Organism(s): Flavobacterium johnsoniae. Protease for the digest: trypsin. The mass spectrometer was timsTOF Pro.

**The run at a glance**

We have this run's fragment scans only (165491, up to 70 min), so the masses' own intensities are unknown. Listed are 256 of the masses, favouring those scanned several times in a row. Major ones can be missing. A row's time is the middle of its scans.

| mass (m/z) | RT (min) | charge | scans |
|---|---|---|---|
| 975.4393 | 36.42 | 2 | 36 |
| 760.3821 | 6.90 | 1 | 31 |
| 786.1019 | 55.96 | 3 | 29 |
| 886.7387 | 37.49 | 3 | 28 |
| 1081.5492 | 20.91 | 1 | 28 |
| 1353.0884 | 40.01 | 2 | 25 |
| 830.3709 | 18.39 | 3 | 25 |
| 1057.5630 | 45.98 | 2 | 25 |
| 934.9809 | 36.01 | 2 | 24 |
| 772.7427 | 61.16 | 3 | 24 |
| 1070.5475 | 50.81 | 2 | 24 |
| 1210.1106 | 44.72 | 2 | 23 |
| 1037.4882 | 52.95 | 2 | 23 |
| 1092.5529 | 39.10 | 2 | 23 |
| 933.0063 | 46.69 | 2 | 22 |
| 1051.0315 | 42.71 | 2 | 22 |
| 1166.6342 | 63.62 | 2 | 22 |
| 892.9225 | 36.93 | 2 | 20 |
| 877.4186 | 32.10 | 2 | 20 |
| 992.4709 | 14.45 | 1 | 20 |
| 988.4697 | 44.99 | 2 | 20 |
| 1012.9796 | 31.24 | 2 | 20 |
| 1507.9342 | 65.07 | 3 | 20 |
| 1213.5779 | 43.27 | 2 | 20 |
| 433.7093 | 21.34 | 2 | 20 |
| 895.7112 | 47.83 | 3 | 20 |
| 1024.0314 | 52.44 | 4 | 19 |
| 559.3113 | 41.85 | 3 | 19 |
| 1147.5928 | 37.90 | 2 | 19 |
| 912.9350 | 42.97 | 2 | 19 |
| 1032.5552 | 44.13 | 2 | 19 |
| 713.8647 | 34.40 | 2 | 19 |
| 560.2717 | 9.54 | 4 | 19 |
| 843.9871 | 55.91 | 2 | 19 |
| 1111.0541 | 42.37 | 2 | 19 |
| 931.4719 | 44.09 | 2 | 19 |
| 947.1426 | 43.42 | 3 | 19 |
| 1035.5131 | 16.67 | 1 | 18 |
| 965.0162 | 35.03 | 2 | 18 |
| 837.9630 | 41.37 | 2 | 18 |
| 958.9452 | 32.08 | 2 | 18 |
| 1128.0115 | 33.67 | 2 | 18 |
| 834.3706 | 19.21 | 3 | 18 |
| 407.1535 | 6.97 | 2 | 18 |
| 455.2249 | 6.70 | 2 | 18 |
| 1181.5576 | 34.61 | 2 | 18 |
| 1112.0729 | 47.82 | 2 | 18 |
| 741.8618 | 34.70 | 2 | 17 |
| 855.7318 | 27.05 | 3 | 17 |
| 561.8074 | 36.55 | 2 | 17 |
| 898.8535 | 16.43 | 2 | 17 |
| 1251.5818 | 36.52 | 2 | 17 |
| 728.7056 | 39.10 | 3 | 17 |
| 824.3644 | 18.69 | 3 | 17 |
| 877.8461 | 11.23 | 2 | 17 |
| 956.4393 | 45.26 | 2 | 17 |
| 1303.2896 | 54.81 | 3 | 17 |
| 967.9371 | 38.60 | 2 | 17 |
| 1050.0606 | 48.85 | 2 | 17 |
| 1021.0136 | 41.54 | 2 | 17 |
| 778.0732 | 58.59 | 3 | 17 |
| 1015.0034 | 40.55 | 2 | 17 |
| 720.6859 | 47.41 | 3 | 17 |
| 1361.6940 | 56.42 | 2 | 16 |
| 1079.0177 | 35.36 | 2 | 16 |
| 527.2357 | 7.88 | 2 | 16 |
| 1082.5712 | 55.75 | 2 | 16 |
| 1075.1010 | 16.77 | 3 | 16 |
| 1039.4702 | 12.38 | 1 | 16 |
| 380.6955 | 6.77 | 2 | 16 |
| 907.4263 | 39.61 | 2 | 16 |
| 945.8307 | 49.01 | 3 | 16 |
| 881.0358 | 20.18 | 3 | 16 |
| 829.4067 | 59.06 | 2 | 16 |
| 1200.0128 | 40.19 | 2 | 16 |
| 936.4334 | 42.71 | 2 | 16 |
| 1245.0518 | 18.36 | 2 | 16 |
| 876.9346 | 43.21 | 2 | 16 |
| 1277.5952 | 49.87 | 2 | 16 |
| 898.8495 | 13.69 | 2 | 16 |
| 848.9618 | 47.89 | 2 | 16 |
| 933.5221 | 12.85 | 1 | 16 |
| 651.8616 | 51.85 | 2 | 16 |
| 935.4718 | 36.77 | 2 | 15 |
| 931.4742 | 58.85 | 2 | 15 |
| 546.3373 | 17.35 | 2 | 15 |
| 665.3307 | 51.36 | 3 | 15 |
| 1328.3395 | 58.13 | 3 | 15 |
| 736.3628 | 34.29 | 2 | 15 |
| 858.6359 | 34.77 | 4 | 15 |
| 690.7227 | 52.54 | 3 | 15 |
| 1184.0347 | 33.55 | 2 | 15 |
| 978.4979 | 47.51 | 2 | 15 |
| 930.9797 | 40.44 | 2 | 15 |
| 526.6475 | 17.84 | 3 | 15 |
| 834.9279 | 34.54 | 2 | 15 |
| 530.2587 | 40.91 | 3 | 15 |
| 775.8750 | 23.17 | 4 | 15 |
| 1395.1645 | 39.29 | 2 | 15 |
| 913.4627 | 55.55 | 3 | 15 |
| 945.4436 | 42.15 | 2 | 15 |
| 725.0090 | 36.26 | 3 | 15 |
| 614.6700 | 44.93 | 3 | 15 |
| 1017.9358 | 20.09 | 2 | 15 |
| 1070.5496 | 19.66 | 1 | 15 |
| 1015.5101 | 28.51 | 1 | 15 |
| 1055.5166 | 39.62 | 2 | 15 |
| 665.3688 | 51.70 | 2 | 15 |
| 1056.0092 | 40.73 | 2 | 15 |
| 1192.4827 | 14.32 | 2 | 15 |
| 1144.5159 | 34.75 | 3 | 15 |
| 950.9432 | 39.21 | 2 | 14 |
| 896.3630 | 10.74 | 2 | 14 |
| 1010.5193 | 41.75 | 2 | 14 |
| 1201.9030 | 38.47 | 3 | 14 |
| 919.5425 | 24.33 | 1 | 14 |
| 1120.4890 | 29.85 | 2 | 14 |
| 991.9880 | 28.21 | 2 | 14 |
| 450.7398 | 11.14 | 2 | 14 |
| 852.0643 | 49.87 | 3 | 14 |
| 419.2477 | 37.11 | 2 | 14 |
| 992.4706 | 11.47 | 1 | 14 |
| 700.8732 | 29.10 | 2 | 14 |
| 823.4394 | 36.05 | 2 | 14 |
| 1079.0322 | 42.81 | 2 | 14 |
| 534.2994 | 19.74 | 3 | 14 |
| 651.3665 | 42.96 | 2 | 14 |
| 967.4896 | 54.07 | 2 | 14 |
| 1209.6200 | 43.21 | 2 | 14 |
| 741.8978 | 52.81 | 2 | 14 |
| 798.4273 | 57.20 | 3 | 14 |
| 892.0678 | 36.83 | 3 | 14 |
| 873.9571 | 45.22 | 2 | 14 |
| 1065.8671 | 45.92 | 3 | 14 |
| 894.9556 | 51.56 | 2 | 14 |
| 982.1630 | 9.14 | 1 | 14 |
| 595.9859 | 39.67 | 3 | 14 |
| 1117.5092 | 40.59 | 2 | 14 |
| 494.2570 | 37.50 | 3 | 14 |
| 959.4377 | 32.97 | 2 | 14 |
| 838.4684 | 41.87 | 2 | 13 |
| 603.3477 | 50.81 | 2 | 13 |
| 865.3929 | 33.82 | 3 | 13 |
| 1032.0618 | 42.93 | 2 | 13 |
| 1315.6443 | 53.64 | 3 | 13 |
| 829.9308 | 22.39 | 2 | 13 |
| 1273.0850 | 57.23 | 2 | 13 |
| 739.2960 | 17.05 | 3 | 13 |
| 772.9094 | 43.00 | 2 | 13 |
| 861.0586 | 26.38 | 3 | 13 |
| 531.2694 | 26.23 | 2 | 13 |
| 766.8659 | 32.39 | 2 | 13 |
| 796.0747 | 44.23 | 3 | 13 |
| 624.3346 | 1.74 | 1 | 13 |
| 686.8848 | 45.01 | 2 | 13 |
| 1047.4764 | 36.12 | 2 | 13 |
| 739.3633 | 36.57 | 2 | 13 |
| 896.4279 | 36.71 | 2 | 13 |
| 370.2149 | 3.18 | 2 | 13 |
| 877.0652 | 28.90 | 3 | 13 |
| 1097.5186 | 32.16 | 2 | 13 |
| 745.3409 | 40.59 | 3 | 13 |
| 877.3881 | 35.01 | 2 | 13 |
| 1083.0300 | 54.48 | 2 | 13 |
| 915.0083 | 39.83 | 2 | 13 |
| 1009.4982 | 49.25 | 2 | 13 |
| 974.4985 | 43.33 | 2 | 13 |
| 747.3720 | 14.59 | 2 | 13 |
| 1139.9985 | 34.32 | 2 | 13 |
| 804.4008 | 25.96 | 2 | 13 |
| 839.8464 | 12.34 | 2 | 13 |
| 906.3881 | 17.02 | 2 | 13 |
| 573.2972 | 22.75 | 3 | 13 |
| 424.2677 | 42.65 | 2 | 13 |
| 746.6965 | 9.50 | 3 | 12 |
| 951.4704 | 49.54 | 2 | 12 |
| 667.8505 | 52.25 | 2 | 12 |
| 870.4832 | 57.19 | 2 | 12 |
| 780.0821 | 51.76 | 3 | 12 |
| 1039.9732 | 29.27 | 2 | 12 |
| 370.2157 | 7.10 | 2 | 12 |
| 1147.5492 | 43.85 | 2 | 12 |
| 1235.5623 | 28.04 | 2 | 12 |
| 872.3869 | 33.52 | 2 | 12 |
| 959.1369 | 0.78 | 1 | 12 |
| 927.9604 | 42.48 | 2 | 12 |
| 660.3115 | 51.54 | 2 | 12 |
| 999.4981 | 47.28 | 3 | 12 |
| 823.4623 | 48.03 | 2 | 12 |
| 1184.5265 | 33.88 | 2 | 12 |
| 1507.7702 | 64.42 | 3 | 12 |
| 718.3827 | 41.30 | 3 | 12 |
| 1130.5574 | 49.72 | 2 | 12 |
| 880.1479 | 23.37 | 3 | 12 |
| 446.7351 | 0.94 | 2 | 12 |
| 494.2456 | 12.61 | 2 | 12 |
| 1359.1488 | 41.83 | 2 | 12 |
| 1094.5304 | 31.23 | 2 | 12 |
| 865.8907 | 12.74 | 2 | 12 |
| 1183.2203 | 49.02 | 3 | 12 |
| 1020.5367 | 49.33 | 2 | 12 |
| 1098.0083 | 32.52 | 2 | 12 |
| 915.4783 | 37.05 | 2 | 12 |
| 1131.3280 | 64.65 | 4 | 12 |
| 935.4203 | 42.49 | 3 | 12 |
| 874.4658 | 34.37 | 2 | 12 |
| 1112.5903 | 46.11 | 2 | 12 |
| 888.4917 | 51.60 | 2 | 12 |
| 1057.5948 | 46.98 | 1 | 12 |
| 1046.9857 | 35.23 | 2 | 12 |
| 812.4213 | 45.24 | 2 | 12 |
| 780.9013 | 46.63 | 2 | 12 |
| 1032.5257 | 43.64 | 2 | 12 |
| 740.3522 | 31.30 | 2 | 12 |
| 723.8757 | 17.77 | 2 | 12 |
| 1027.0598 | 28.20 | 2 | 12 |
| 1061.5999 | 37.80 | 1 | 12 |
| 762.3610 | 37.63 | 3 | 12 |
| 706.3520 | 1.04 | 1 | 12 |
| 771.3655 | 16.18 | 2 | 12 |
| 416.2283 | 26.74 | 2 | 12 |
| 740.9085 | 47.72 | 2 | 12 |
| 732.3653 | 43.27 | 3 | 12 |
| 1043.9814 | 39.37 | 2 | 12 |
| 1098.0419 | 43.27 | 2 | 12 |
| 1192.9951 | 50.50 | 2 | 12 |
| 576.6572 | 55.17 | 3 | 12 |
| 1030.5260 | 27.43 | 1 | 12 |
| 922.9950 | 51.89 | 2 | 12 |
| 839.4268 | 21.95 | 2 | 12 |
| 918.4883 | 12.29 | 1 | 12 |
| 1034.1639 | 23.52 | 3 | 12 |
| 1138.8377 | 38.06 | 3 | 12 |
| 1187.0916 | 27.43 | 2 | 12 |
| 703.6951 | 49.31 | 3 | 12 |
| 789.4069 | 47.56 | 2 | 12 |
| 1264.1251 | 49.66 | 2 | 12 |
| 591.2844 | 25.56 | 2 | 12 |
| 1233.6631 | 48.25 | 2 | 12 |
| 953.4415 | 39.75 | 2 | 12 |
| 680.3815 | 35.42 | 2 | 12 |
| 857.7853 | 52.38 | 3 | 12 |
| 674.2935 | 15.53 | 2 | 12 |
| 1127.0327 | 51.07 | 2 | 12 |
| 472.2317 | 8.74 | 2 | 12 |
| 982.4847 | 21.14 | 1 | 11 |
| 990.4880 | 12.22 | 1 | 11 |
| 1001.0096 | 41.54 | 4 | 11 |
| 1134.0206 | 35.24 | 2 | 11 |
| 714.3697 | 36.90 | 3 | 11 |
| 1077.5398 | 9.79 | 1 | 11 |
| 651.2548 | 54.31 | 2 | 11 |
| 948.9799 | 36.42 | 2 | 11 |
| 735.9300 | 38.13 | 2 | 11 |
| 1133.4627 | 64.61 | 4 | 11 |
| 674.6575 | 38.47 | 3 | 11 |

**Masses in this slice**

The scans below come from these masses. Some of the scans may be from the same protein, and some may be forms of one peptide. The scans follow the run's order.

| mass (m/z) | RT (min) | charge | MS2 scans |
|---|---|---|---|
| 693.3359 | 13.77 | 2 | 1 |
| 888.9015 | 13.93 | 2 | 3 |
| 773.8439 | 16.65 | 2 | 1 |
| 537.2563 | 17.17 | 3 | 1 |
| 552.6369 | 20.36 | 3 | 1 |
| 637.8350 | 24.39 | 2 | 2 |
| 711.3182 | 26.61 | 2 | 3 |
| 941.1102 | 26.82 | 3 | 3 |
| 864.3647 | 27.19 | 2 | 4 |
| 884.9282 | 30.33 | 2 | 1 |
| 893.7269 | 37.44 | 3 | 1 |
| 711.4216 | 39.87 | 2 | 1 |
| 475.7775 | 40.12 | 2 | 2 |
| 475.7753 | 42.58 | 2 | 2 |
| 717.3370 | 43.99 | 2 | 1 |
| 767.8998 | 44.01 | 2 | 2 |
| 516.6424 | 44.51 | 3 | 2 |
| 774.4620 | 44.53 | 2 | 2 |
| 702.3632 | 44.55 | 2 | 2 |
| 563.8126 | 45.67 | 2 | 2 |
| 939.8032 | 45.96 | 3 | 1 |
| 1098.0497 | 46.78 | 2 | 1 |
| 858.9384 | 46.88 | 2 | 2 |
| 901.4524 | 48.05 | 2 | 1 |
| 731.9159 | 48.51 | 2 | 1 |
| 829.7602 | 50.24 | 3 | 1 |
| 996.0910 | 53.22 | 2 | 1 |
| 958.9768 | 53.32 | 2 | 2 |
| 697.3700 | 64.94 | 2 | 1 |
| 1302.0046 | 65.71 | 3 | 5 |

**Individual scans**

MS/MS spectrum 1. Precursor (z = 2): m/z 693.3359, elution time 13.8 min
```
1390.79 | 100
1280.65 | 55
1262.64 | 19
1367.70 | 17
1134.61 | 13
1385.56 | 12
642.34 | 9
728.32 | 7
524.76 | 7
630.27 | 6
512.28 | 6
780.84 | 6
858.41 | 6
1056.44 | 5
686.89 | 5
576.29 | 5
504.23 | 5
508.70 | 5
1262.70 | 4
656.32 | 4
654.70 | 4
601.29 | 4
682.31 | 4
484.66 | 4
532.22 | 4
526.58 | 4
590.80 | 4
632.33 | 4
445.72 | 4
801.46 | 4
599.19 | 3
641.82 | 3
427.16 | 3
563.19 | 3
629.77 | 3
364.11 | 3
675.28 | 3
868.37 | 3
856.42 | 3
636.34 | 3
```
Sequence: none found

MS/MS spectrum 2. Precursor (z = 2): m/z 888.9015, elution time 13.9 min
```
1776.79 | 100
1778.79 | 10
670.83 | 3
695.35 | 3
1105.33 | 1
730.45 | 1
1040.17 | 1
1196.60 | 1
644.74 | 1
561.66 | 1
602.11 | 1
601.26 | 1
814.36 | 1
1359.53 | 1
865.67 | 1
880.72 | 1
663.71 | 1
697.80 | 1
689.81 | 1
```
Sequence: unassigned

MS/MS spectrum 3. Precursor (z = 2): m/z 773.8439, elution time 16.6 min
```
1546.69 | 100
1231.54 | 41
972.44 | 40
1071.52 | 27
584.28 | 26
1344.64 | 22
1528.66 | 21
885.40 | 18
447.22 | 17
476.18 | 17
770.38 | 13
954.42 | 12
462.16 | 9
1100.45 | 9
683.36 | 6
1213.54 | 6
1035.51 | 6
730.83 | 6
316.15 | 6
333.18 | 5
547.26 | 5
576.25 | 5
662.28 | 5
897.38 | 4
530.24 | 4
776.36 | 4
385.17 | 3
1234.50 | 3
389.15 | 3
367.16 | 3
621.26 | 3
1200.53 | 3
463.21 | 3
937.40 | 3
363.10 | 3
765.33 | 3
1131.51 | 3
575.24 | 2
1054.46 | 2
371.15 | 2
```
Sequence: SDLC[Carbamidomethyl]VSDSVHGNEK (prob. 99%)
Protein: Hypothetical lipoprotein (Fjoh_1351, A5FK82)
Peaks accounted for:
316.15,b(3)
447.22,y(4)
476.18,b(4)
575.24,b(5)
584.28,y(5)
662.28,b(6)
683.36,y(6)
765.33,parent-NH3++
770.38,y(7)
885.40,y(8)
954.42,y(9)-H2O
972.44,y(9)
1054.46,y(10)-NH3
1071.52,y(10)
1100.45,b(10)
1213.54,y(11)-H2O
1231.54,y(11)
1344.64,y(12)
1546.69,parent

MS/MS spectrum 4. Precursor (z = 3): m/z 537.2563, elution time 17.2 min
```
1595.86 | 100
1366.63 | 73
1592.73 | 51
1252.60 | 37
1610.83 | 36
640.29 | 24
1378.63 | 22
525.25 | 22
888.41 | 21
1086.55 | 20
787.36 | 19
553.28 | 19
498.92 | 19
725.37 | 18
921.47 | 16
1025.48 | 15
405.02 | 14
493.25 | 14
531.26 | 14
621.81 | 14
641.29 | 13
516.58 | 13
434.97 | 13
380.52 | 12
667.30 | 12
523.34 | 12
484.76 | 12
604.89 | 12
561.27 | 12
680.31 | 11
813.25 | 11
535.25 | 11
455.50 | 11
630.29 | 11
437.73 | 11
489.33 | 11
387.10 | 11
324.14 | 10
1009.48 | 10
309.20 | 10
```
Sequence: DKNIGGHTFGGYSEK (prob. 90%)
Protein: Uncharacterized zinc-type alcohol dehydrogenase-like protein (SAMN05444388_104292, A0A1M6UQY6)
Peaks accounted for:
498.92,y(14)+++
531.26,parent-H2O+++
561.27,y(11)-H2O++
640.29,y(6)
787.36,y(7)
888.41,y(8)
1009.48,b(10)-H2O
1025.48,y(9)
1252.60,y(12)
1366.63,y(13)

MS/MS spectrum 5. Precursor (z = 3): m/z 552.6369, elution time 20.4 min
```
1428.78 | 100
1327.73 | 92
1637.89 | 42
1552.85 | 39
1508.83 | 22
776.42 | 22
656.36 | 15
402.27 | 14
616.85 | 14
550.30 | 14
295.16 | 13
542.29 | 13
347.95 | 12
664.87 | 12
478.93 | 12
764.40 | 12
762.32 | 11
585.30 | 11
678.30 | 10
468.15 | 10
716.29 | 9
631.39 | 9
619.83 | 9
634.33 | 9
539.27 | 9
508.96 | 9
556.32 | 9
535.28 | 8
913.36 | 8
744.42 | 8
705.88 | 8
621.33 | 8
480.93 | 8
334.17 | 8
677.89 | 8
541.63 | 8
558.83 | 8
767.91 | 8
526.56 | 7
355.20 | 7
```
Sequence: NLTPDKDKNIDAAIK (prob. 90%)
Protein: Hypothetical lipoprotein (Fjoh_1351, A5FK82)
Peaks accounted for:
402.27,y(4)
705.88,y(13)-H2O++
744.42,y(7)
1327.73,y(12)
1428.78,y(13)

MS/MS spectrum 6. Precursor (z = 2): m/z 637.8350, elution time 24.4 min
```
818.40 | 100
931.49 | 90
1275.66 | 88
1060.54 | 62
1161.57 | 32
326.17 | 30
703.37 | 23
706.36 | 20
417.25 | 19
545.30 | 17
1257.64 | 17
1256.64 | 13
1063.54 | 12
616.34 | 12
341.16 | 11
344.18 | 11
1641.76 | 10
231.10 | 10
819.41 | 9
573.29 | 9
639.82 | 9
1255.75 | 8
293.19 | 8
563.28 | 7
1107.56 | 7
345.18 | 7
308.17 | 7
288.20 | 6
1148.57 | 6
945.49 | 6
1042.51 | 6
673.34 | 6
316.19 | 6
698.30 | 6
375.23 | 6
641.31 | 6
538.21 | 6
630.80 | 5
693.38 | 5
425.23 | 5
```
Sequence: ITEIDSAQEIR (prob. 99%)
Protein: DNA repair protein RadA (radA, A0A1M5R5I6)
Peaks accounted for:
231.10,internal TE
326.17,b(3)-H2O
344.18,b(3)
417.25,y(3)
545.30,y(4)
616.34,y(5)
641.31,b(6)-H2O
703.37,y(6)
818.40,y(7)
931.49,y(8)
1042.51,y(9)-H2O
1060.54,y(9)
1161.57,y(10)

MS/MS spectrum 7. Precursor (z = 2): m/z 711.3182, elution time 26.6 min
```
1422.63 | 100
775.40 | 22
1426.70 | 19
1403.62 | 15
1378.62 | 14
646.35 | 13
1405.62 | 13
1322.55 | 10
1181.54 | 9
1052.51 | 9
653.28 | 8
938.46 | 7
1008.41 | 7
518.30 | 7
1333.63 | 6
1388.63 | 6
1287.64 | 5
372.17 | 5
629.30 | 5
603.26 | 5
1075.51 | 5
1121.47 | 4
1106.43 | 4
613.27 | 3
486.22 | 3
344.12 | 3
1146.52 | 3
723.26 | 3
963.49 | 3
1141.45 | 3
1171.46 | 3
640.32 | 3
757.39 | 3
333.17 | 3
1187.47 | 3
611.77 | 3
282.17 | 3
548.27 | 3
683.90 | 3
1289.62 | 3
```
Sequence: no reliable match

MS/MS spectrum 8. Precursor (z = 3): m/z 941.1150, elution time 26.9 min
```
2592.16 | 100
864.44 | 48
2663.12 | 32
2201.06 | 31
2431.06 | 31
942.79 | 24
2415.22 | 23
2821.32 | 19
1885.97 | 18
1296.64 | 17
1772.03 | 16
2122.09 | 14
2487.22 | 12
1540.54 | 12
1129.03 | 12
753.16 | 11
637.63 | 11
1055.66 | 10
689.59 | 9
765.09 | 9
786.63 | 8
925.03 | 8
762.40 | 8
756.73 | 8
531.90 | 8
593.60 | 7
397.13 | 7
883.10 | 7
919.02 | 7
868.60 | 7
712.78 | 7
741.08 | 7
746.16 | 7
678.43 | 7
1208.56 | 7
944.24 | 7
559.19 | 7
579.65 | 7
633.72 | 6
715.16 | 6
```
Sequence: no reliable match

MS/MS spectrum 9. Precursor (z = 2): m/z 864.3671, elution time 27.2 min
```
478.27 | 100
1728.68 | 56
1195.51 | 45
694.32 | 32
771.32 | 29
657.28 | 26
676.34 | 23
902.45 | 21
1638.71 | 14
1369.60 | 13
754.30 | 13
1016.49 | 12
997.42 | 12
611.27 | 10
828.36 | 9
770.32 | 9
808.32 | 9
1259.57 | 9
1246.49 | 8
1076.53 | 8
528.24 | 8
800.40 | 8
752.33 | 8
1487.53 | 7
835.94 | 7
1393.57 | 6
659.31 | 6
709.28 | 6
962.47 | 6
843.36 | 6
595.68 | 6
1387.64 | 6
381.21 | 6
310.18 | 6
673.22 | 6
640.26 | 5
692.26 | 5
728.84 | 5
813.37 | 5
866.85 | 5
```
Sequence: TSFFC[Carbamidomethyl]QNC[Carbamidomethyl]GTQYSK (prob. 60%)
Protein: DNA repair protein RadA (radA, A0A1M5R5I6), if the peptide is right
Peaks accounted for:
770.32,y(12)++
771.32,b(6)
843.36,y(7)

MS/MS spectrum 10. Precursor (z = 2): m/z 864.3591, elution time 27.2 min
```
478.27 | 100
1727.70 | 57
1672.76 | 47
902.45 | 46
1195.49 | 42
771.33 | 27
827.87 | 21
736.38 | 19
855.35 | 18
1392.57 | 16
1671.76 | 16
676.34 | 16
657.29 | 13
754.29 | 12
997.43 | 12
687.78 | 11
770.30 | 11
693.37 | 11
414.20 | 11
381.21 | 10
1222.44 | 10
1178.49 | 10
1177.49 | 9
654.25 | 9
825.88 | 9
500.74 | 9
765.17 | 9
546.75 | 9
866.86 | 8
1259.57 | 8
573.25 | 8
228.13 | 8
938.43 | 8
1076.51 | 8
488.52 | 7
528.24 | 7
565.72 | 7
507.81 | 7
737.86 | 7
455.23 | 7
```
Sequence: TSFFC[Carbamidomethyl]QNC[Carbamidomethyl]GTQYSK (prob. 60%)
Protein: DNA repair protein RadA (radA, A0A1M5R5I6), if the peptide is right
Peaks accounted for:
687.78,y(11)-H2O++
754.29,b(6)-NH3
771.33,b(6)
855.35,parent-H2O++
1392.57,y(11)

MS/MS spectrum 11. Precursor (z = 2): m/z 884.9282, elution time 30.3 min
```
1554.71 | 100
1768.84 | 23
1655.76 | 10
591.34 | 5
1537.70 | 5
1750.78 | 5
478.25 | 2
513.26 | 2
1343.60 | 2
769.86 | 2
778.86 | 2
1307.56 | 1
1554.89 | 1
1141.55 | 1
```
Sequence: ITPNSDNC[Carbamidomethyl]YILTETK (prob. 99%)
Protein: DNA repair protein RadA (radA, A0A1M5R5I6)
Peaks accounted for:
478.25,y(4)
513.26,b(5)
591.34,y(5)
1141.55,y(9)
1343.60,y(11)
1537.70,y(13)-NH3
1554.71,y(13)
1655.76,y(14)
1768.84,parent

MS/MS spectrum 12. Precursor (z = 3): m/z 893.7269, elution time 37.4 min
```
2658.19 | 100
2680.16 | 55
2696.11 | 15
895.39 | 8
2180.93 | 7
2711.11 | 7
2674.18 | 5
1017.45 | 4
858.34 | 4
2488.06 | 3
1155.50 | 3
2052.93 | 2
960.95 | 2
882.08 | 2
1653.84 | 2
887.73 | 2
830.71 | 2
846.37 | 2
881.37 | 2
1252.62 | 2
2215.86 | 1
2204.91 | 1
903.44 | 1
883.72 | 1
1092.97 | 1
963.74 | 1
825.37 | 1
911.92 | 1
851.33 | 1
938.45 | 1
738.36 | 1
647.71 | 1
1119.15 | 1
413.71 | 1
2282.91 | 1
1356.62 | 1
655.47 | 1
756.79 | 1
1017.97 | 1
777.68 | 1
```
Sequence: none found

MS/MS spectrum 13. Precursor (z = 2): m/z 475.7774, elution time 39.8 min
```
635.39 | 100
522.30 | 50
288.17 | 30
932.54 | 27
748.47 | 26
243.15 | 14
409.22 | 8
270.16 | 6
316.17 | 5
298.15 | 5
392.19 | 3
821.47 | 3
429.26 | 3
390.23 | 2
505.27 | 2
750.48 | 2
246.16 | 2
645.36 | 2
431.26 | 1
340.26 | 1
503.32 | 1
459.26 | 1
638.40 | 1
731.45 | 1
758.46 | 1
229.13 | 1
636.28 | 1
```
Sequence: MLALYIAR (prob. 30%); alternatively MLAYLIAR (prob. 25%)
The peaks leave doubt about the order of one residue pair.
Peaks accounted for (first sequence):
229.13,y(2)-NH3
246.16,y(2)
288.17,a(3)
316.17,b(3)
429.26,b(4)
505.27,y(4)-NH3
522.30,y(4)
635.39,y(5)

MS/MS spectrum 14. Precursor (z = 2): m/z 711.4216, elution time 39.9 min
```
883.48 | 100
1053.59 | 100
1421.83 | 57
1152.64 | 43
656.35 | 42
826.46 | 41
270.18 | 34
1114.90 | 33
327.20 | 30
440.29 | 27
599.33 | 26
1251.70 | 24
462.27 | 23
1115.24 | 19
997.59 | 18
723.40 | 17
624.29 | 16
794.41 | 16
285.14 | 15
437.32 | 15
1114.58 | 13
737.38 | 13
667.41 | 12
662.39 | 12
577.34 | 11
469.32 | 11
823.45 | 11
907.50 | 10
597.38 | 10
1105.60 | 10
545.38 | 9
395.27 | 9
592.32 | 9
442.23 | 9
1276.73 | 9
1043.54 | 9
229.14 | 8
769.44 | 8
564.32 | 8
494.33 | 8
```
Sequence: VAVVGLGGLGHMAIK (prob. 99%)
Protein: Uncharacterized zinc-type alcohol dehydrogenase-like protein (SAMN05444388_104292, A0A1M6UQY6)
Peaks accounted for:
270.18,b(3)
327.20,internal AVVG
462.27,y(4)
599.33,y(5)
656.35,y(6)
769.44,y(7)
826.46,y(8)
883.48,y(9)
1053.59,y(11)
1152.64,y(12)
1251.70,y(13)
1421.83,parent

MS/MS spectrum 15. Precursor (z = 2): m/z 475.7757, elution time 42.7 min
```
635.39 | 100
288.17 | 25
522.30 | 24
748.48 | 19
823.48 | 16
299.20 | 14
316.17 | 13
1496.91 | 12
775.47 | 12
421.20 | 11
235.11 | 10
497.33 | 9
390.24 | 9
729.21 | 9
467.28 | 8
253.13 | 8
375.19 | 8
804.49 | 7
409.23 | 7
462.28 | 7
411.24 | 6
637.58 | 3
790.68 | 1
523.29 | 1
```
Sequence: MLAYLIAR (prob. 45%)
Protein: DNA polymerase III subunit alpha (BKM63_10975, A0A1J7CR82), if the peptide is right
Peaks accounted for:
235.11,internal AY
288.17,a(3)
316.17,b(3)
635.39,y(5)

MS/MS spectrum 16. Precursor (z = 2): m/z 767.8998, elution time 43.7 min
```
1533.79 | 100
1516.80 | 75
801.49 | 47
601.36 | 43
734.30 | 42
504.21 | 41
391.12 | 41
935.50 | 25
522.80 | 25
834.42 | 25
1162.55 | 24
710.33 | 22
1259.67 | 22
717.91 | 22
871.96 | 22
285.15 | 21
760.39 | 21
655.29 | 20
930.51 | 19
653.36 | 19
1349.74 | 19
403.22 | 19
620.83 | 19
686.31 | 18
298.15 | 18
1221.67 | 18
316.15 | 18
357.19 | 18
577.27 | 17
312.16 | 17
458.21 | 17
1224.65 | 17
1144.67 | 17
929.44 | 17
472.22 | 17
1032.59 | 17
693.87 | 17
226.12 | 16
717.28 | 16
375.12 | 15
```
Sequence: MGSDLTESLNLLNK (prob. 90%)
Protein: RagB/SusD domain-containing protein (SAMN05444388_11365, A0A1M5UA72)
Peaks accounted for:
316.15,internal SDL
391.12,b(4)
504.21,b(5)
601.36,y(5)
693.87,y(13)-NH3++
734.30,b(7)
801.49,y(7)
930.51,y(8)
1144.67,y(10)
1259.67,y(11)

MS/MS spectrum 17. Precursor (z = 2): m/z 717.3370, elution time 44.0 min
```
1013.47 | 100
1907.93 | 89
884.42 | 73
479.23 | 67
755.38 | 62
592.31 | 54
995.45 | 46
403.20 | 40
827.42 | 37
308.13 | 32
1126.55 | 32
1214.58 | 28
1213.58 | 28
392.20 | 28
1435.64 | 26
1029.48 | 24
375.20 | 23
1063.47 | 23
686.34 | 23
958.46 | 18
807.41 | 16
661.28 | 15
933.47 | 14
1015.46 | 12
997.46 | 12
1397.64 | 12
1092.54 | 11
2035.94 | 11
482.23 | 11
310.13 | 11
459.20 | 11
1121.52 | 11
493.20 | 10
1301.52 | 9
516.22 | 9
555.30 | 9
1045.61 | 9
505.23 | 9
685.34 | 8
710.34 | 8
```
Sequence: GYSIEEYLSNMK (prob. 99%)
Protein: Hypothetical lipoprotein (Fjoh_1351, A5FK82)
Peaks accounted for:
308.13,b(3)
392.20,y(3)
403.20,b(4)-H2O
479.23,y(4)
755.38,y(6)
884.42,y(7)
995.45,y(8)-H2O
1013.47,y(8)
1126.55,y(9)
1213.58,y(10)
1214.58,y(10) M+1

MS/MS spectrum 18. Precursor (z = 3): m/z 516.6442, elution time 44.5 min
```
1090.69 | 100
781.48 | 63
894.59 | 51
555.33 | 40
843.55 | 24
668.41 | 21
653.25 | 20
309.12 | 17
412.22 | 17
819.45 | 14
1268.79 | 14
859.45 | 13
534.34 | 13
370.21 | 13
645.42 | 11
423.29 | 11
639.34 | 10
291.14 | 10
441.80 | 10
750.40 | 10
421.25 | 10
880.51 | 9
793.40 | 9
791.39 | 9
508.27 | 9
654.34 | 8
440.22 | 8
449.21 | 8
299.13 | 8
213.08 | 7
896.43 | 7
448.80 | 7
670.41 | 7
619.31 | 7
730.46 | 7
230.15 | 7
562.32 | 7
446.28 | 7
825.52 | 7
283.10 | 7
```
Sequence: ETNIPVILIGHITK (prob. 90%)
Protein: DNA repair protein RadA (radA, A0A1M5R5I6)
Peaks accounted for:
230.15,y(2)-H2O
421.25,internal LIGH
423.29,internal IPVI
440.22,b(4)-H2O
555.33,y(5)
654.34,b(6)
668.41,y(6)
750.40,b(7)-NH3
781.48,y(7)
880.51,b(8)
894.59,y(8)
1090.69,y(10)

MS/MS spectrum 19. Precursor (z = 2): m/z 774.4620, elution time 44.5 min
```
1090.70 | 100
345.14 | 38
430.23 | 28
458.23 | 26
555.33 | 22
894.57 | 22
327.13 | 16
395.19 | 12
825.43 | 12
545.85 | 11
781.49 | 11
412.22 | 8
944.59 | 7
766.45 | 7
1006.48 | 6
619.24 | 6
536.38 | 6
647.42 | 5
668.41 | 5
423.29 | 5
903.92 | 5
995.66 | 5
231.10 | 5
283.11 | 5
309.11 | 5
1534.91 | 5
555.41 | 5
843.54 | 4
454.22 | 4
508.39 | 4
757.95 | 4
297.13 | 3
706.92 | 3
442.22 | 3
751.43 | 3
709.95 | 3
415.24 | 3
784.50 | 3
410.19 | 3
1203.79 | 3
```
Same neutral mass as scan 18, in a different charge state and at about the same time. Recurring here: scan 18's y(5), y(6), y(7), y(8) and y(10).
Sequence: ETNIPVILIGHITK (prob. 99%)
Protein: DNA repair protein RadA (radA, A0A1M5R5I6)
Peaks accounted for:
231.10,b(2)
327.13,b(3)-H2O
345.14,b(3)
430.23,a(4)
458.23,b(4)
536.38,internal PVILI
545.85,y(10)++
555.33,y(5)
668.41,y(6)
709.95,y(13)++
781.49,y(7)
894.57,y(8)
1090.70,y(10)
1203.79,y(11)

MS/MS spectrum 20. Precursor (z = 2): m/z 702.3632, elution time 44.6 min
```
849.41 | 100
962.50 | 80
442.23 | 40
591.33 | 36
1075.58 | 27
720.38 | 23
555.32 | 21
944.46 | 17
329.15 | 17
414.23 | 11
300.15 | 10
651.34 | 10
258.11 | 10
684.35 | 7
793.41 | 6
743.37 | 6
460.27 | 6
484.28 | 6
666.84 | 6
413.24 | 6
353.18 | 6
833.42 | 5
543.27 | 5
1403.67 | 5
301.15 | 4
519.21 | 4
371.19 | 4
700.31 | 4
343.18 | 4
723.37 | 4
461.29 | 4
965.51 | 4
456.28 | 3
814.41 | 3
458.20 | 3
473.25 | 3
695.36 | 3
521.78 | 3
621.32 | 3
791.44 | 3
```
Sequence: AADALLEEMTIAR (prob. 99%)
Protein: Uncharacterized zinc-type alcohol dehydrogenase-like protein (SAMN05444388_104292, A0A1M6UQY6)
Peaks accounted for:
258.11,b(3)
301.15,a(4)
329.15,b(4)
371.19,internal ADAL
413.24,internal DALL
414.23,a(5)
442.23,b(5)
555.32,b(6)
591.33,y(5)
666.84,y(12)++
684.35,b(7)
720.38,y(6)
849.41,y(7)
962.50,y(8)
1075.58,y(9)

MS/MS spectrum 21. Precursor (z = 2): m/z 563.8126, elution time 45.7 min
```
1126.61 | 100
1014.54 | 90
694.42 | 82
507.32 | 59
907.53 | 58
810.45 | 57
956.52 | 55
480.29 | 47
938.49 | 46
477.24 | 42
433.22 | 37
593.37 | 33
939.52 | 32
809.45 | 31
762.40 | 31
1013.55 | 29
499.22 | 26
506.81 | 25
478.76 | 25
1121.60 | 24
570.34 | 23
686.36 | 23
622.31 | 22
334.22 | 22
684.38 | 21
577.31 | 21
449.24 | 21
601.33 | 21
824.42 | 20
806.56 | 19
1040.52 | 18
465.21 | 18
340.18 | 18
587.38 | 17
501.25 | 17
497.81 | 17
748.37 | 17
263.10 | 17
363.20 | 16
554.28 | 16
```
Sequence: LGFDTIFVSK (prob. 99%)
Protein: DNA repair protein RadA (radA, A0A1M5R5I6)
Peaks accounted for:
433.22,b(4)
477.24,internal FDTI
478.76,y(8)++
480.29,y(4)
593.37,y(5)
694.42,y(6)
809.45,y(7)
938.49,y(8)-H2O
956.52,y(8)
1013.55,y(9)

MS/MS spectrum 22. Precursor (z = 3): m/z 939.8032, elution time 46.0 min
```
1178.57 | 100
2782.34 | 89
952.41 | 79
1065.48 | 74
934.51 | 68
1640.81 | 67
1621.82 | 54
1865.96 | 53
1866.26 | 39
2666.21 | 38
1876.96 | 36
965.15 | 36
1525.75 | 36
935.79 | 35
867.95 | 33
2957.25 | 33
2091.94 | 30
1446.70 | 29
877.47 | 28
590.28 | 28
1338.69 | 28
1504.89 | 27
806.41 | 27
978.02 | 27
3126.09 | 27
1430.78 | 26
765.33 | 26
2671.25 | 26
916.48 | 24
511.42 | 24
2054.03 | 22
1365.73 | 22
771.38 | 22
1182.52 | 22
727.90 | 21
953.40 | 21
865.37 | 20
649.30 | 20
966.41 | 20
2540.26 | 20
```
Sequence: TPDKIQDAIDLGADSVIISTDDQQMK (prob. 90%)
Protein: Uncharacterized zinc-type alcohol dehydrogenase-like protein (SAMN05444388_104292, A0A1M6UQY6)
Peaks accounted for:
649.30,y(5)
865.37,y(7)
867.95,b(17)-H2O++
952.41,y(8)
1065.48,y(9)
1178.57,y(10)
1338.69,b(13)
1621.82,b(16)-H2O
1865.96,b(18)
2054.03,b(20)
2540.26,b(24)
2671.25,b(25)

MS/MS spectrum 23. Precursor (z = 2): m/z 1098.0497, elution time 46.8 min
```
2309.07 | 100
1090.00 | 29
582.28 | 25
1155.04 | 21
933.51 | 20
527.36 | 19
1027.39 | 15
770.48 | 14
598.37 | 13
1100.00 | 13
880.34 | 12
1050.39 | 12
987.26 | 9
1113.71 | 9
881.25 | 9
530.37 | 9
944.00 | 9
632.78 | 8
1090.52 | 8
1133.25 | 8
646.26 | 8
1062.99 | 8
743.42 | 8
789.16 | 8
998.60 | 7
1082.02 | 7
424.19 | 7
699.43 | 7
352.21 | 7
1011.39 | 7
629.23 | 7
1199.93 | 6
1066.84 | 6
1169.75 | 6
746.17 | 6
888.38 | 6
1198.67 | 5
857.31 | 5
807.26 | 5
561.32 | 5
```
Sequence: AFSESENDFGIVEATAPAIVK (prob. 90%)
Protein: Short-chain dehydrogenase/reductase SDR (Fjoh_3292, A5FER5)
Peaks accounted for:
527.36,y(5)
699.43,y(7)
770.48,y(8)
880.34,b(8)
998.60,y(10)
1027.39,b(9)

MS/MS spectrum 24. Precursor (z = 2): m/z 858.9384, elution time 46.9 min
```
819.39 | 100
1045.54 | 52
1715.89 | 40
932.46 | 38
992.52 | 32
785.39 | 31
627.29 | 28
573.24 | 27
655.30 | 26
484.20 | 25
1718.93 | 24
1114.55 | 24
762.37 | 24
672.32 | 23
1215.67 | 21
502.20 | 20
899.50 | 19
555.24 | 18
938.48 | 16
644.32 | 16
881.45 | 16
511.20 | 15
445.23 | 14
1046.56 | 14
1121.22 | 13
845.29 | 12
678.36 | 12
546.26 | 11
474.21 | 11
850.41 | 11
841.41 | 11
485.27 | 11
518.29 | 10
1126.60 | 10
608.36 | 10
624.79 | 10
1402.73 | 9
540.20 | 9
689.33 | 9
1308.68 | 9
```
Sequence: NNSWAVLLGDEETIR (prob. 99%)
Protein: Hypothetical lipoprotein (Fjoh_1351, A5FK82)
Peaks accounted for:
474.21,a(4)
484.20,b(4)-H2O
502.20,b(4)
518.29,y(4)
573.24,b(5)
672.32,b(6)
762.37,y(6)
785.39,b(7)
819.39,y(7)
850.41,parent-NH3++
881.45,b(8)-NH3
932.46,y(8)
938.48,b(9)-NH3
1045.54,y(9)
1126.60,y(10)-H2O
1215.67,y(11)

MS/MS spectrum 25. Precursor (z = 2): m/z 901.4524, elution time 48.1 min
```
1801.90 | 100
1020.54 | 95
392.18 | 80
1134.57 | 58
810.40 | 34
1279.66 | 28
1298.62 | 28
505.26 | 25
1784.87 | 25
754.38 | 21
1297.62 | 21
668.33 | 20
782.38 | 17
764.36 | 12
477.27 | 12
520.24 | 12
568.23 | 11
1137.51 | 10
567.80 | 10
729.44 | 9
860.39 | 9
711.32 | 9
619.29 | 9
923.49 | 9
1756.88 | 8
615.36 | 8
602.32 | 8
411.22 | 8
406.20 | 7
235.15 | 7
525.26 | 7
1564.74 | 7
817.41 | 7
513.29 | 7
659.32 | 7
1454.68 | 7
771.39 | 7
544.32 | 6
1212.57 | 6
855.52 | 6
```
Sequence: YVEIYNPLGDLNTYK (prob. 99%)
Protein: Hypothetical lipoprotein (Fjoh_1351, A5FK82)
Peaks accounted for:
235.15,a(2)
392.18,b(3)
406.20,internal EIY
411.22,y(3)
477.27,a(4)
505.26,b(4)
520.24,internal EIYN
525.26,y(4)
567.80,y(10)++
668.33,b(5)
754.38,a(6)
764.36,b(6)-H2O
782.38,b(6)
810.40,y(7)
923.49,y(8)
1020.54,y(9)
1134.57,y(10)
1801.90,parent

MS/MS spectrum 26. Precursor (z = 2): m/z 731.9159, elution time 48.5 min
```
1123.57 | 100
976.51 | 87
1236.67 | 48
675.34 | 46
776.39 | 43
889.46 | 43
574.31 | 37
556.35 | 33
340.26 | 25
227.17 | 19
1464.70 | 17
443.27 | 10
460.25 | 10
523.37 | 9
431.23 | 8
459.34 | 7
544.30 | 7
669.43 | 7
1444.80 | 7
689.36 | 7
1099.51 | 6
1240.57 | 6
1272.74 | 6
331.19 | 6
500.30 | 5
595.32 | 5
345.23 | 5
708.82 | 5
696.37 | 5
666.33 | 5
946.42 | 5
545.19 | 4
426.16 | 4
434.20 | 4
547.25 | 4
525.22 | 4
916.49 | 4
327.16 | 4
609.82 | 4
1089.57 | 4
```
Sequence: IIIFSITTNDIGR (prob. 99%)
Protein: Hypothetical lipoprotein (Fjoh_1351, A5FK82)
Peaks accounted for:
227.17,b(2)
340.26,b(3)
345.23,y(3)
460.25,y(4)
556.35,b(5)-H2O
609.82,y(11)-H2O++
669.43,b(6)-H2O
675.34,y(6)
776.39,y(7)
976.51,y(9)
1123.57,y(10)
1236.67,y(11)

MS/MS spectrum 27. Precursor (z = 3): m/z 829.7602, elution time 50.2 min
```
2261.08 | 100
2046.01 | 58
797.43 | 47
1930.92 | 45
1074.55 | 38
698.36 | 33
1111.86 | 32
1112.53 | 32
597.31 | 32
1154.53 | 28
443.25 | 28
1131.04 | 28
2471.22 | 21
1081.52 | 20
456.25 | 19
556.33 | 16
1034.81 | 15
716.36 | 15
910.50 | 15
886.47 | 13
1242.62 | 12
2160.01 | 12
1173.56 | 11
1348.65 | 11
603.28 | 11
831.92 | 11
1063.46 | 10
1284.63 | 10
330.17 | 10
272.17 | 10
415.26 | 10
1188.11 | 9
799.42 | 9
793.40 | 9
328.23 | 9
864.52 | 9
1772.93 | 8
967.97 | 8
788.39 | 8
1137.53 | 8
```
Sequence: ILTDLC[Carbamidomethyl]IDNNIEYIVTSTHPR (prob. 99%)
Protein: Hypothetical lipoprotein (Fjoh_1351, A5FK82)
Peaks accounted for:
272.17,y(2)
328.23,b(3)
330.17,internal LTD
415.26,a(4)
443.25,b(4)
556.33,b(5)
597.31,y(5)
698.36,y(6)
716.36,b(6)
797.43,y(7)
886.47,y(15)++
910.50,y(8)
1131.04,y(19)++
1154.53,b(10)-H2O
2160.01,y(18)
2261.08,y(19)

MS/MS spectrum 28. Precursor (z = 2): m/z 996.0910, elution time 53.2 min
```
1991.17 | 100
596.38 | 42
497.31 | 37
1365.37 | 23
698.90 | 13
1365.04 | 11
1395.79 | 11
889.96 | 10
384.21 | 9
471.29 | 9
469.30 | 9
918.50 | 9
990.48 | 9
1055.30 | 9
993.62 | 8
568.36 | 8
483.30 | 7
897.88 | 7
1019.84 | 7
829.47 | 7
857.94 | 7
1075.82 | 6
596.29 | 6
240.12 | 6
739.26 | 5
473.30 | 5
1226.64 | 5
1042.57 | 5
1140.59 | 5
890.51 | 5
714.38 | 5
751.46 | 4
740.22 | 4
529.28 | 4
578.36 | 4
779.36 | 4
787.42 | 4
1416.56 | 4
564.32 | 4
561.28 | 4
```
Sequence: VLGGGIVPGSLTLLGGEPGIGK (prob. 60%)
Protein: DNA repair protein RadA (radA, A0A1M5R5I6), if the peptide is right
Peaks accounted for:
471.29,y(5)
497.31,b(6)
578.36,b(7)-H2O
596.38,b(7)
714.38,y(8)
1395.79,y(15)

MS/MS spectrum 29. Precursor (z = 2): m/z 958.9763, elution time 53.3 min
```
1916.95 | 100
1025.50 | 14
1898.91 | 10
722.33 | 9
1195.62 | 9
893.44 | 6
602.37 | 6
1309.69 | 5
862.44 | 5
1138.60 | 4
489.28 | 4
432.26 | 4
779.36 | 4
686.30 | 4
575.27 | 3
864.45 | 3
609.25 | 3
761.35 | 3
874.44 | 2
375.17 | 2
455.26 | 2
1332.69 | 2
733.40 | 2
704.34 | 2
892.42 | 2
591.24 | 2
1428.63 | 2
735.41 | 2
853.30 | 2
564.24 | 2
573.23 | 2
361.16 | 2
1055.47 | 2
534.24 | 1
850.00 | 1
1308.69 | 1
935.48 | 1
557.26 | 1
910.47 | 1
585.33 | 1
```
Sequence: FGSTSELGIYEMLGSGLR (prob. 99%)
Protein: DNA repair protein RadA (radA, A0A1M5R5I6)
Peaks accounted for:
375.17,b(4)-H2O
432.26,y(4)
489.28,y(5)
585.33,y(6)-NH3
591.24,b(6)-H2O
602.37,y(6)
609.25,b(6)
704.34,b(7)-H2O
722.33,b(7)
733.40,y(7)
761.35,b(8)-H2O
779.36,b(8)
862.44,y(8)
864.45,a(9)
874.44,b(9)-H2O
892.42,b(9)
1025.50,y(9)
1138.60,y(10)
1195.62,y(11)
1308.69,y(12)
1916.95,parent

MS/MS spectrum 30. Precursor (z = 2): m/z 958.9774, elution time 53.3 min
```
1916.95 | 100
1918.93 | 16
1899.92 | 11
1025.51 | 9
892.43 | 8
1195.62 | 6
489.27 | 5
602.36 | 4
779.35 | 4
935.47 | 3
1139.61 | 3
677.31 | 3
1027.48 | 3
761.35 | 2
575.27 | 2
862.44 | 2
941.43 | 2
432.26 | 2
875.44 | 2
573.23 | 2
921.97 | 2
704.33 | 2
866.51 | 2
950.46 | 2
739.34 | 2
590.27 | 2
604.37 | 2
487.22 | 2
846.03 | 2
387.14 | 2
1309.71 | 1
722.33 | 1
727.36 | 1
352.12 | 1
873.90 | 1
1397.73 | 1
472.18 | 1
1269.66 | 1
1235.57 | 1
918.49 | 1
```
Same precursor as scan 29 and at about the same time. The peaks in common include scan 29's b(8), b(9), y(4), y(5), y(6), y(8), y(9) and y(11).
Sequence: FGSTSELGIYEMLGSGLR (prob. 90%)
Protein: DNA repair protein RadA (radA, A0A1M5R5I6)
Peaks accounted for:
432.26,y(4)
489.27,y(5)
602.36,y(6)
704.33,b(7)-H2O
722.33,b(7)
761.35,b(8)-H2O
779.35,b(8)
862.44,y(8)
892.43,b(9)
950.46,parent-NH3++
1025.51,y(9)
1195.62,y(11)
1916.95,parent

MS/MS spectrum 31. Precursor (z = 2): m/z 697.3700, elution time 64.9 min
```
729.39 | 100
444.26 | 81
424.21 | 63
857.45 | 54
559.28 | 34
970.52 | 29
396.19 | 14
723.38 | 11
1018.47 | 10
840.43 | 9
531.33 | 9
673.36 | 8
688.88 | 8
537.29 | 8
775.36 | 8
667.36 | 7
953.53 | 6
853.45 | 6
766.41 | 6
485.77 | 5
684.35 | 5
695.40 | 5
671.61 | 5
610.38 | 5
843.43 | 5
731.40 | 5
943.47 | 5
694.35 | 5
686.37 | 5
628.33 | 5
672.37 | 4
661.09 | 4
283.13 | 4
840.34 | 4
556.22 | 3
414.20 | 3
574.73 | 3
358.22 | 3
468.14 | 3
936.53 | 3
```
Sequence: no reliable match

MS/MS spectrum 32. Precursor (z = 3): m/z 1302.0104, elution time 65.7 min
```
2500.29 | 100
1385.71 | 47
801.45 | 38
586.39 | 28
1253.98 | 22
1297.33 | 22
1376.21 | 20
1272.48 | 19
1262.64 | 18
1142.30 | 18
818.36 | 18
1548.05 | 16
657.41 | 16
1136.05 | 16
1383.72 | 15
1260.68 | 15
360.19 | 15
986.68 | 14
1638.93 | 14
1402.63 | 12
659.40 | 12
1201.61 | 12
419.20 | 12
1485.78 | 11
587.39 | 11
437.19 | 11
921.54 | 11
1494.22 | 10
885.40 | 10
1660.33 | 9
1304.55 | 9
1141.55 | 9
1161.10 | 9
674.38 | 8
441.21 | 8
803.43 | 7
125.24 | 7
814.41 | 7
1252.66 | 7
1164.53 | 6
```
Sequence: not identified

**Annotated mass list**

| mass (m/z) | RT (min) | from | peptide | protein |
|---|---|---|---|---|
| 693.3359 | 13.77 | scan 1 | unknown | - |
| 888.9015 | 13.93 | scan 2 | unknown | - |
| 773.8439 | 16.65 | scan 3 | SDLC[Carbamidomethyl]VSDSVHGNEK | Hypothetical lipoprotein (A5FK82) |
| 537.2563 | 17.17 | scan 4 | DKNIGGHTFGGYSEK | Uncharacterized zinc-type alcohol dehydrogenase-like protein (A0A1M6UQY6) |
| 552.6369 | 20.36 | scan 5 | NLTPDKDKNIDAAIK | Hypothetical lipoprotein (A5FK82) |
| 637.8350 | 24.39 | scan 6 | ITEIDSAQEIR | radA |
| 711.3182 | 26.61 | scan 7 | unknown | - |
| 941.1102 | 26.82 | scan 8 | unknown | - |
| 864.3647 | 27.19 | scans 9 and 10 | TSFFC[Carbamidomethyl]QNC[Carbamidomethyl]GTQYSK (uncertain) | radA, if the peptide is right |
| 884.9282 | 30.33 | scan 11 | ITPNSDNC[Carbamidomethyl]YILTETK | radA |
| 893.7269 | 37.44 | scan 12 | unknown | - |
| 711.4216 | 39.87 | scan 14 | VAVVGLGGLGHMAIK | Uncharacterized zinc-type alcohol dehydrogenase-like protein (A0A1M6UQY6) |
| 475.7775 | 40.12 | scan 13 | MLALYIAR (only a guess) | - |
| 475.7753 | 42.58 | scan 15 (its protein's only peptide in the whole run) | MLAYLIAR (only a guess) | DNA polymerase III subunit alpha (A0A1J7CR82), if the peptide is right (rests on one peptide) |
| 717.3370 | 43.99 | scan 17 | GYSIEEYLSNMK | Hypothetical lipoprotein (A5FK82) |
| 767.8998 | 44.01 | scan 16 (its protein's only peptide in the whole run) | MGSDLTESLNLLNK | RagB/SusD domain-containing protein (A0A1M5UA72) (rests on one peptide) |
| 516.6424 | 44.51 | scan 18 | ETNIPVILIGHITK | radA |
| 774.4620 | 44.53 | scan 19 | ETNIPVILIGHITK | radA |
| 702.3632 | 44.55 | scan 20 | AADALLEEMTIAR | Uncharacterized zinc-type alcohol dehydrogenase-like protein (A0A1M6UQY6) |
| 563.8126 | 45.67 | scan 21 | LGFDTIFVSK | radA |
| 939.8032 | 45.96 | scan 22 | TPDKIQDAIDLGADSVIISTDDQQMK | Uncharacterized zinc-type alcohol dehydrogenase-like protein (A0A1M6UQY6) |
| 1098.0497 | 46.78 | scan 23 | AFSESENDFGIVEATAPAIVK | Short-chain dehydrogenase/reductase SDR (A5FER5) |
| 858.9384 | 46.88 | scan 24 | NNSWAVLLGDEETIR | Hypothetical lipoprotein (A5FK82) |
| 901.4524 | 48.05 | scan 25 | YVEIYNPLGDLNTYK | Hypothetical lipoprotein (A5FK82) |
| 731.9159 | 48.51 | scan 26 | IIIFSITTNDIGR | Hypothetical lipoprotein (A5FK82) |
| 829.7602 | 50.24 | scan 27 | ILTDLC[Carbamidomethyl]IDNNIEYIVTSTHPR | Hypothetical lipoprotein (A5FK82) |
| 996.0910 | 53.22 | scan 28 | VLGGGIVPGSLTLLGGEPGIGK (uncertain) | radA, if the peptide is right |
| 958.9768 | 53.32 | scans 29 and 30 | FGSTSELGIYEMLGSGLR | radA |
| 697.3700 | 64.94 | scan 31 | unknown | - |
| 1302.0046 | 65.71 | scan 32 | unknown | - |

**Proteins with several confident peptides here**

- Scans 3, 5, 17, 24, 25, 26 and 27: 7 peptides of Hypothetical lipoprotein (Fjoh_1351, A5FK82). These scans cover residues 56-70, 94-108, 113-158, 184-198 and 201-214 of its 239 residues.
- Scans 4, 14, 20 and 22: 4 peptides of Uncharacterized zinc-type alcohol dehydrogenase-like protein (SAMN05444388_104292, A0A1M6UQY6). These scans cover residues 13-25, 122-136, 181-195 and 210-235 of its 352 residues.
- Scans 6, 11, 18, 19, 21, 29 and 30: 5 peptides of DNA repair protein RadA (radA, A0A1M5R5I6). These scans cover residues 62-72, 138-152, 204-217, 255-272 and 416-425 of its 453 residues. Scans 9, 10 and 28 may belong here too.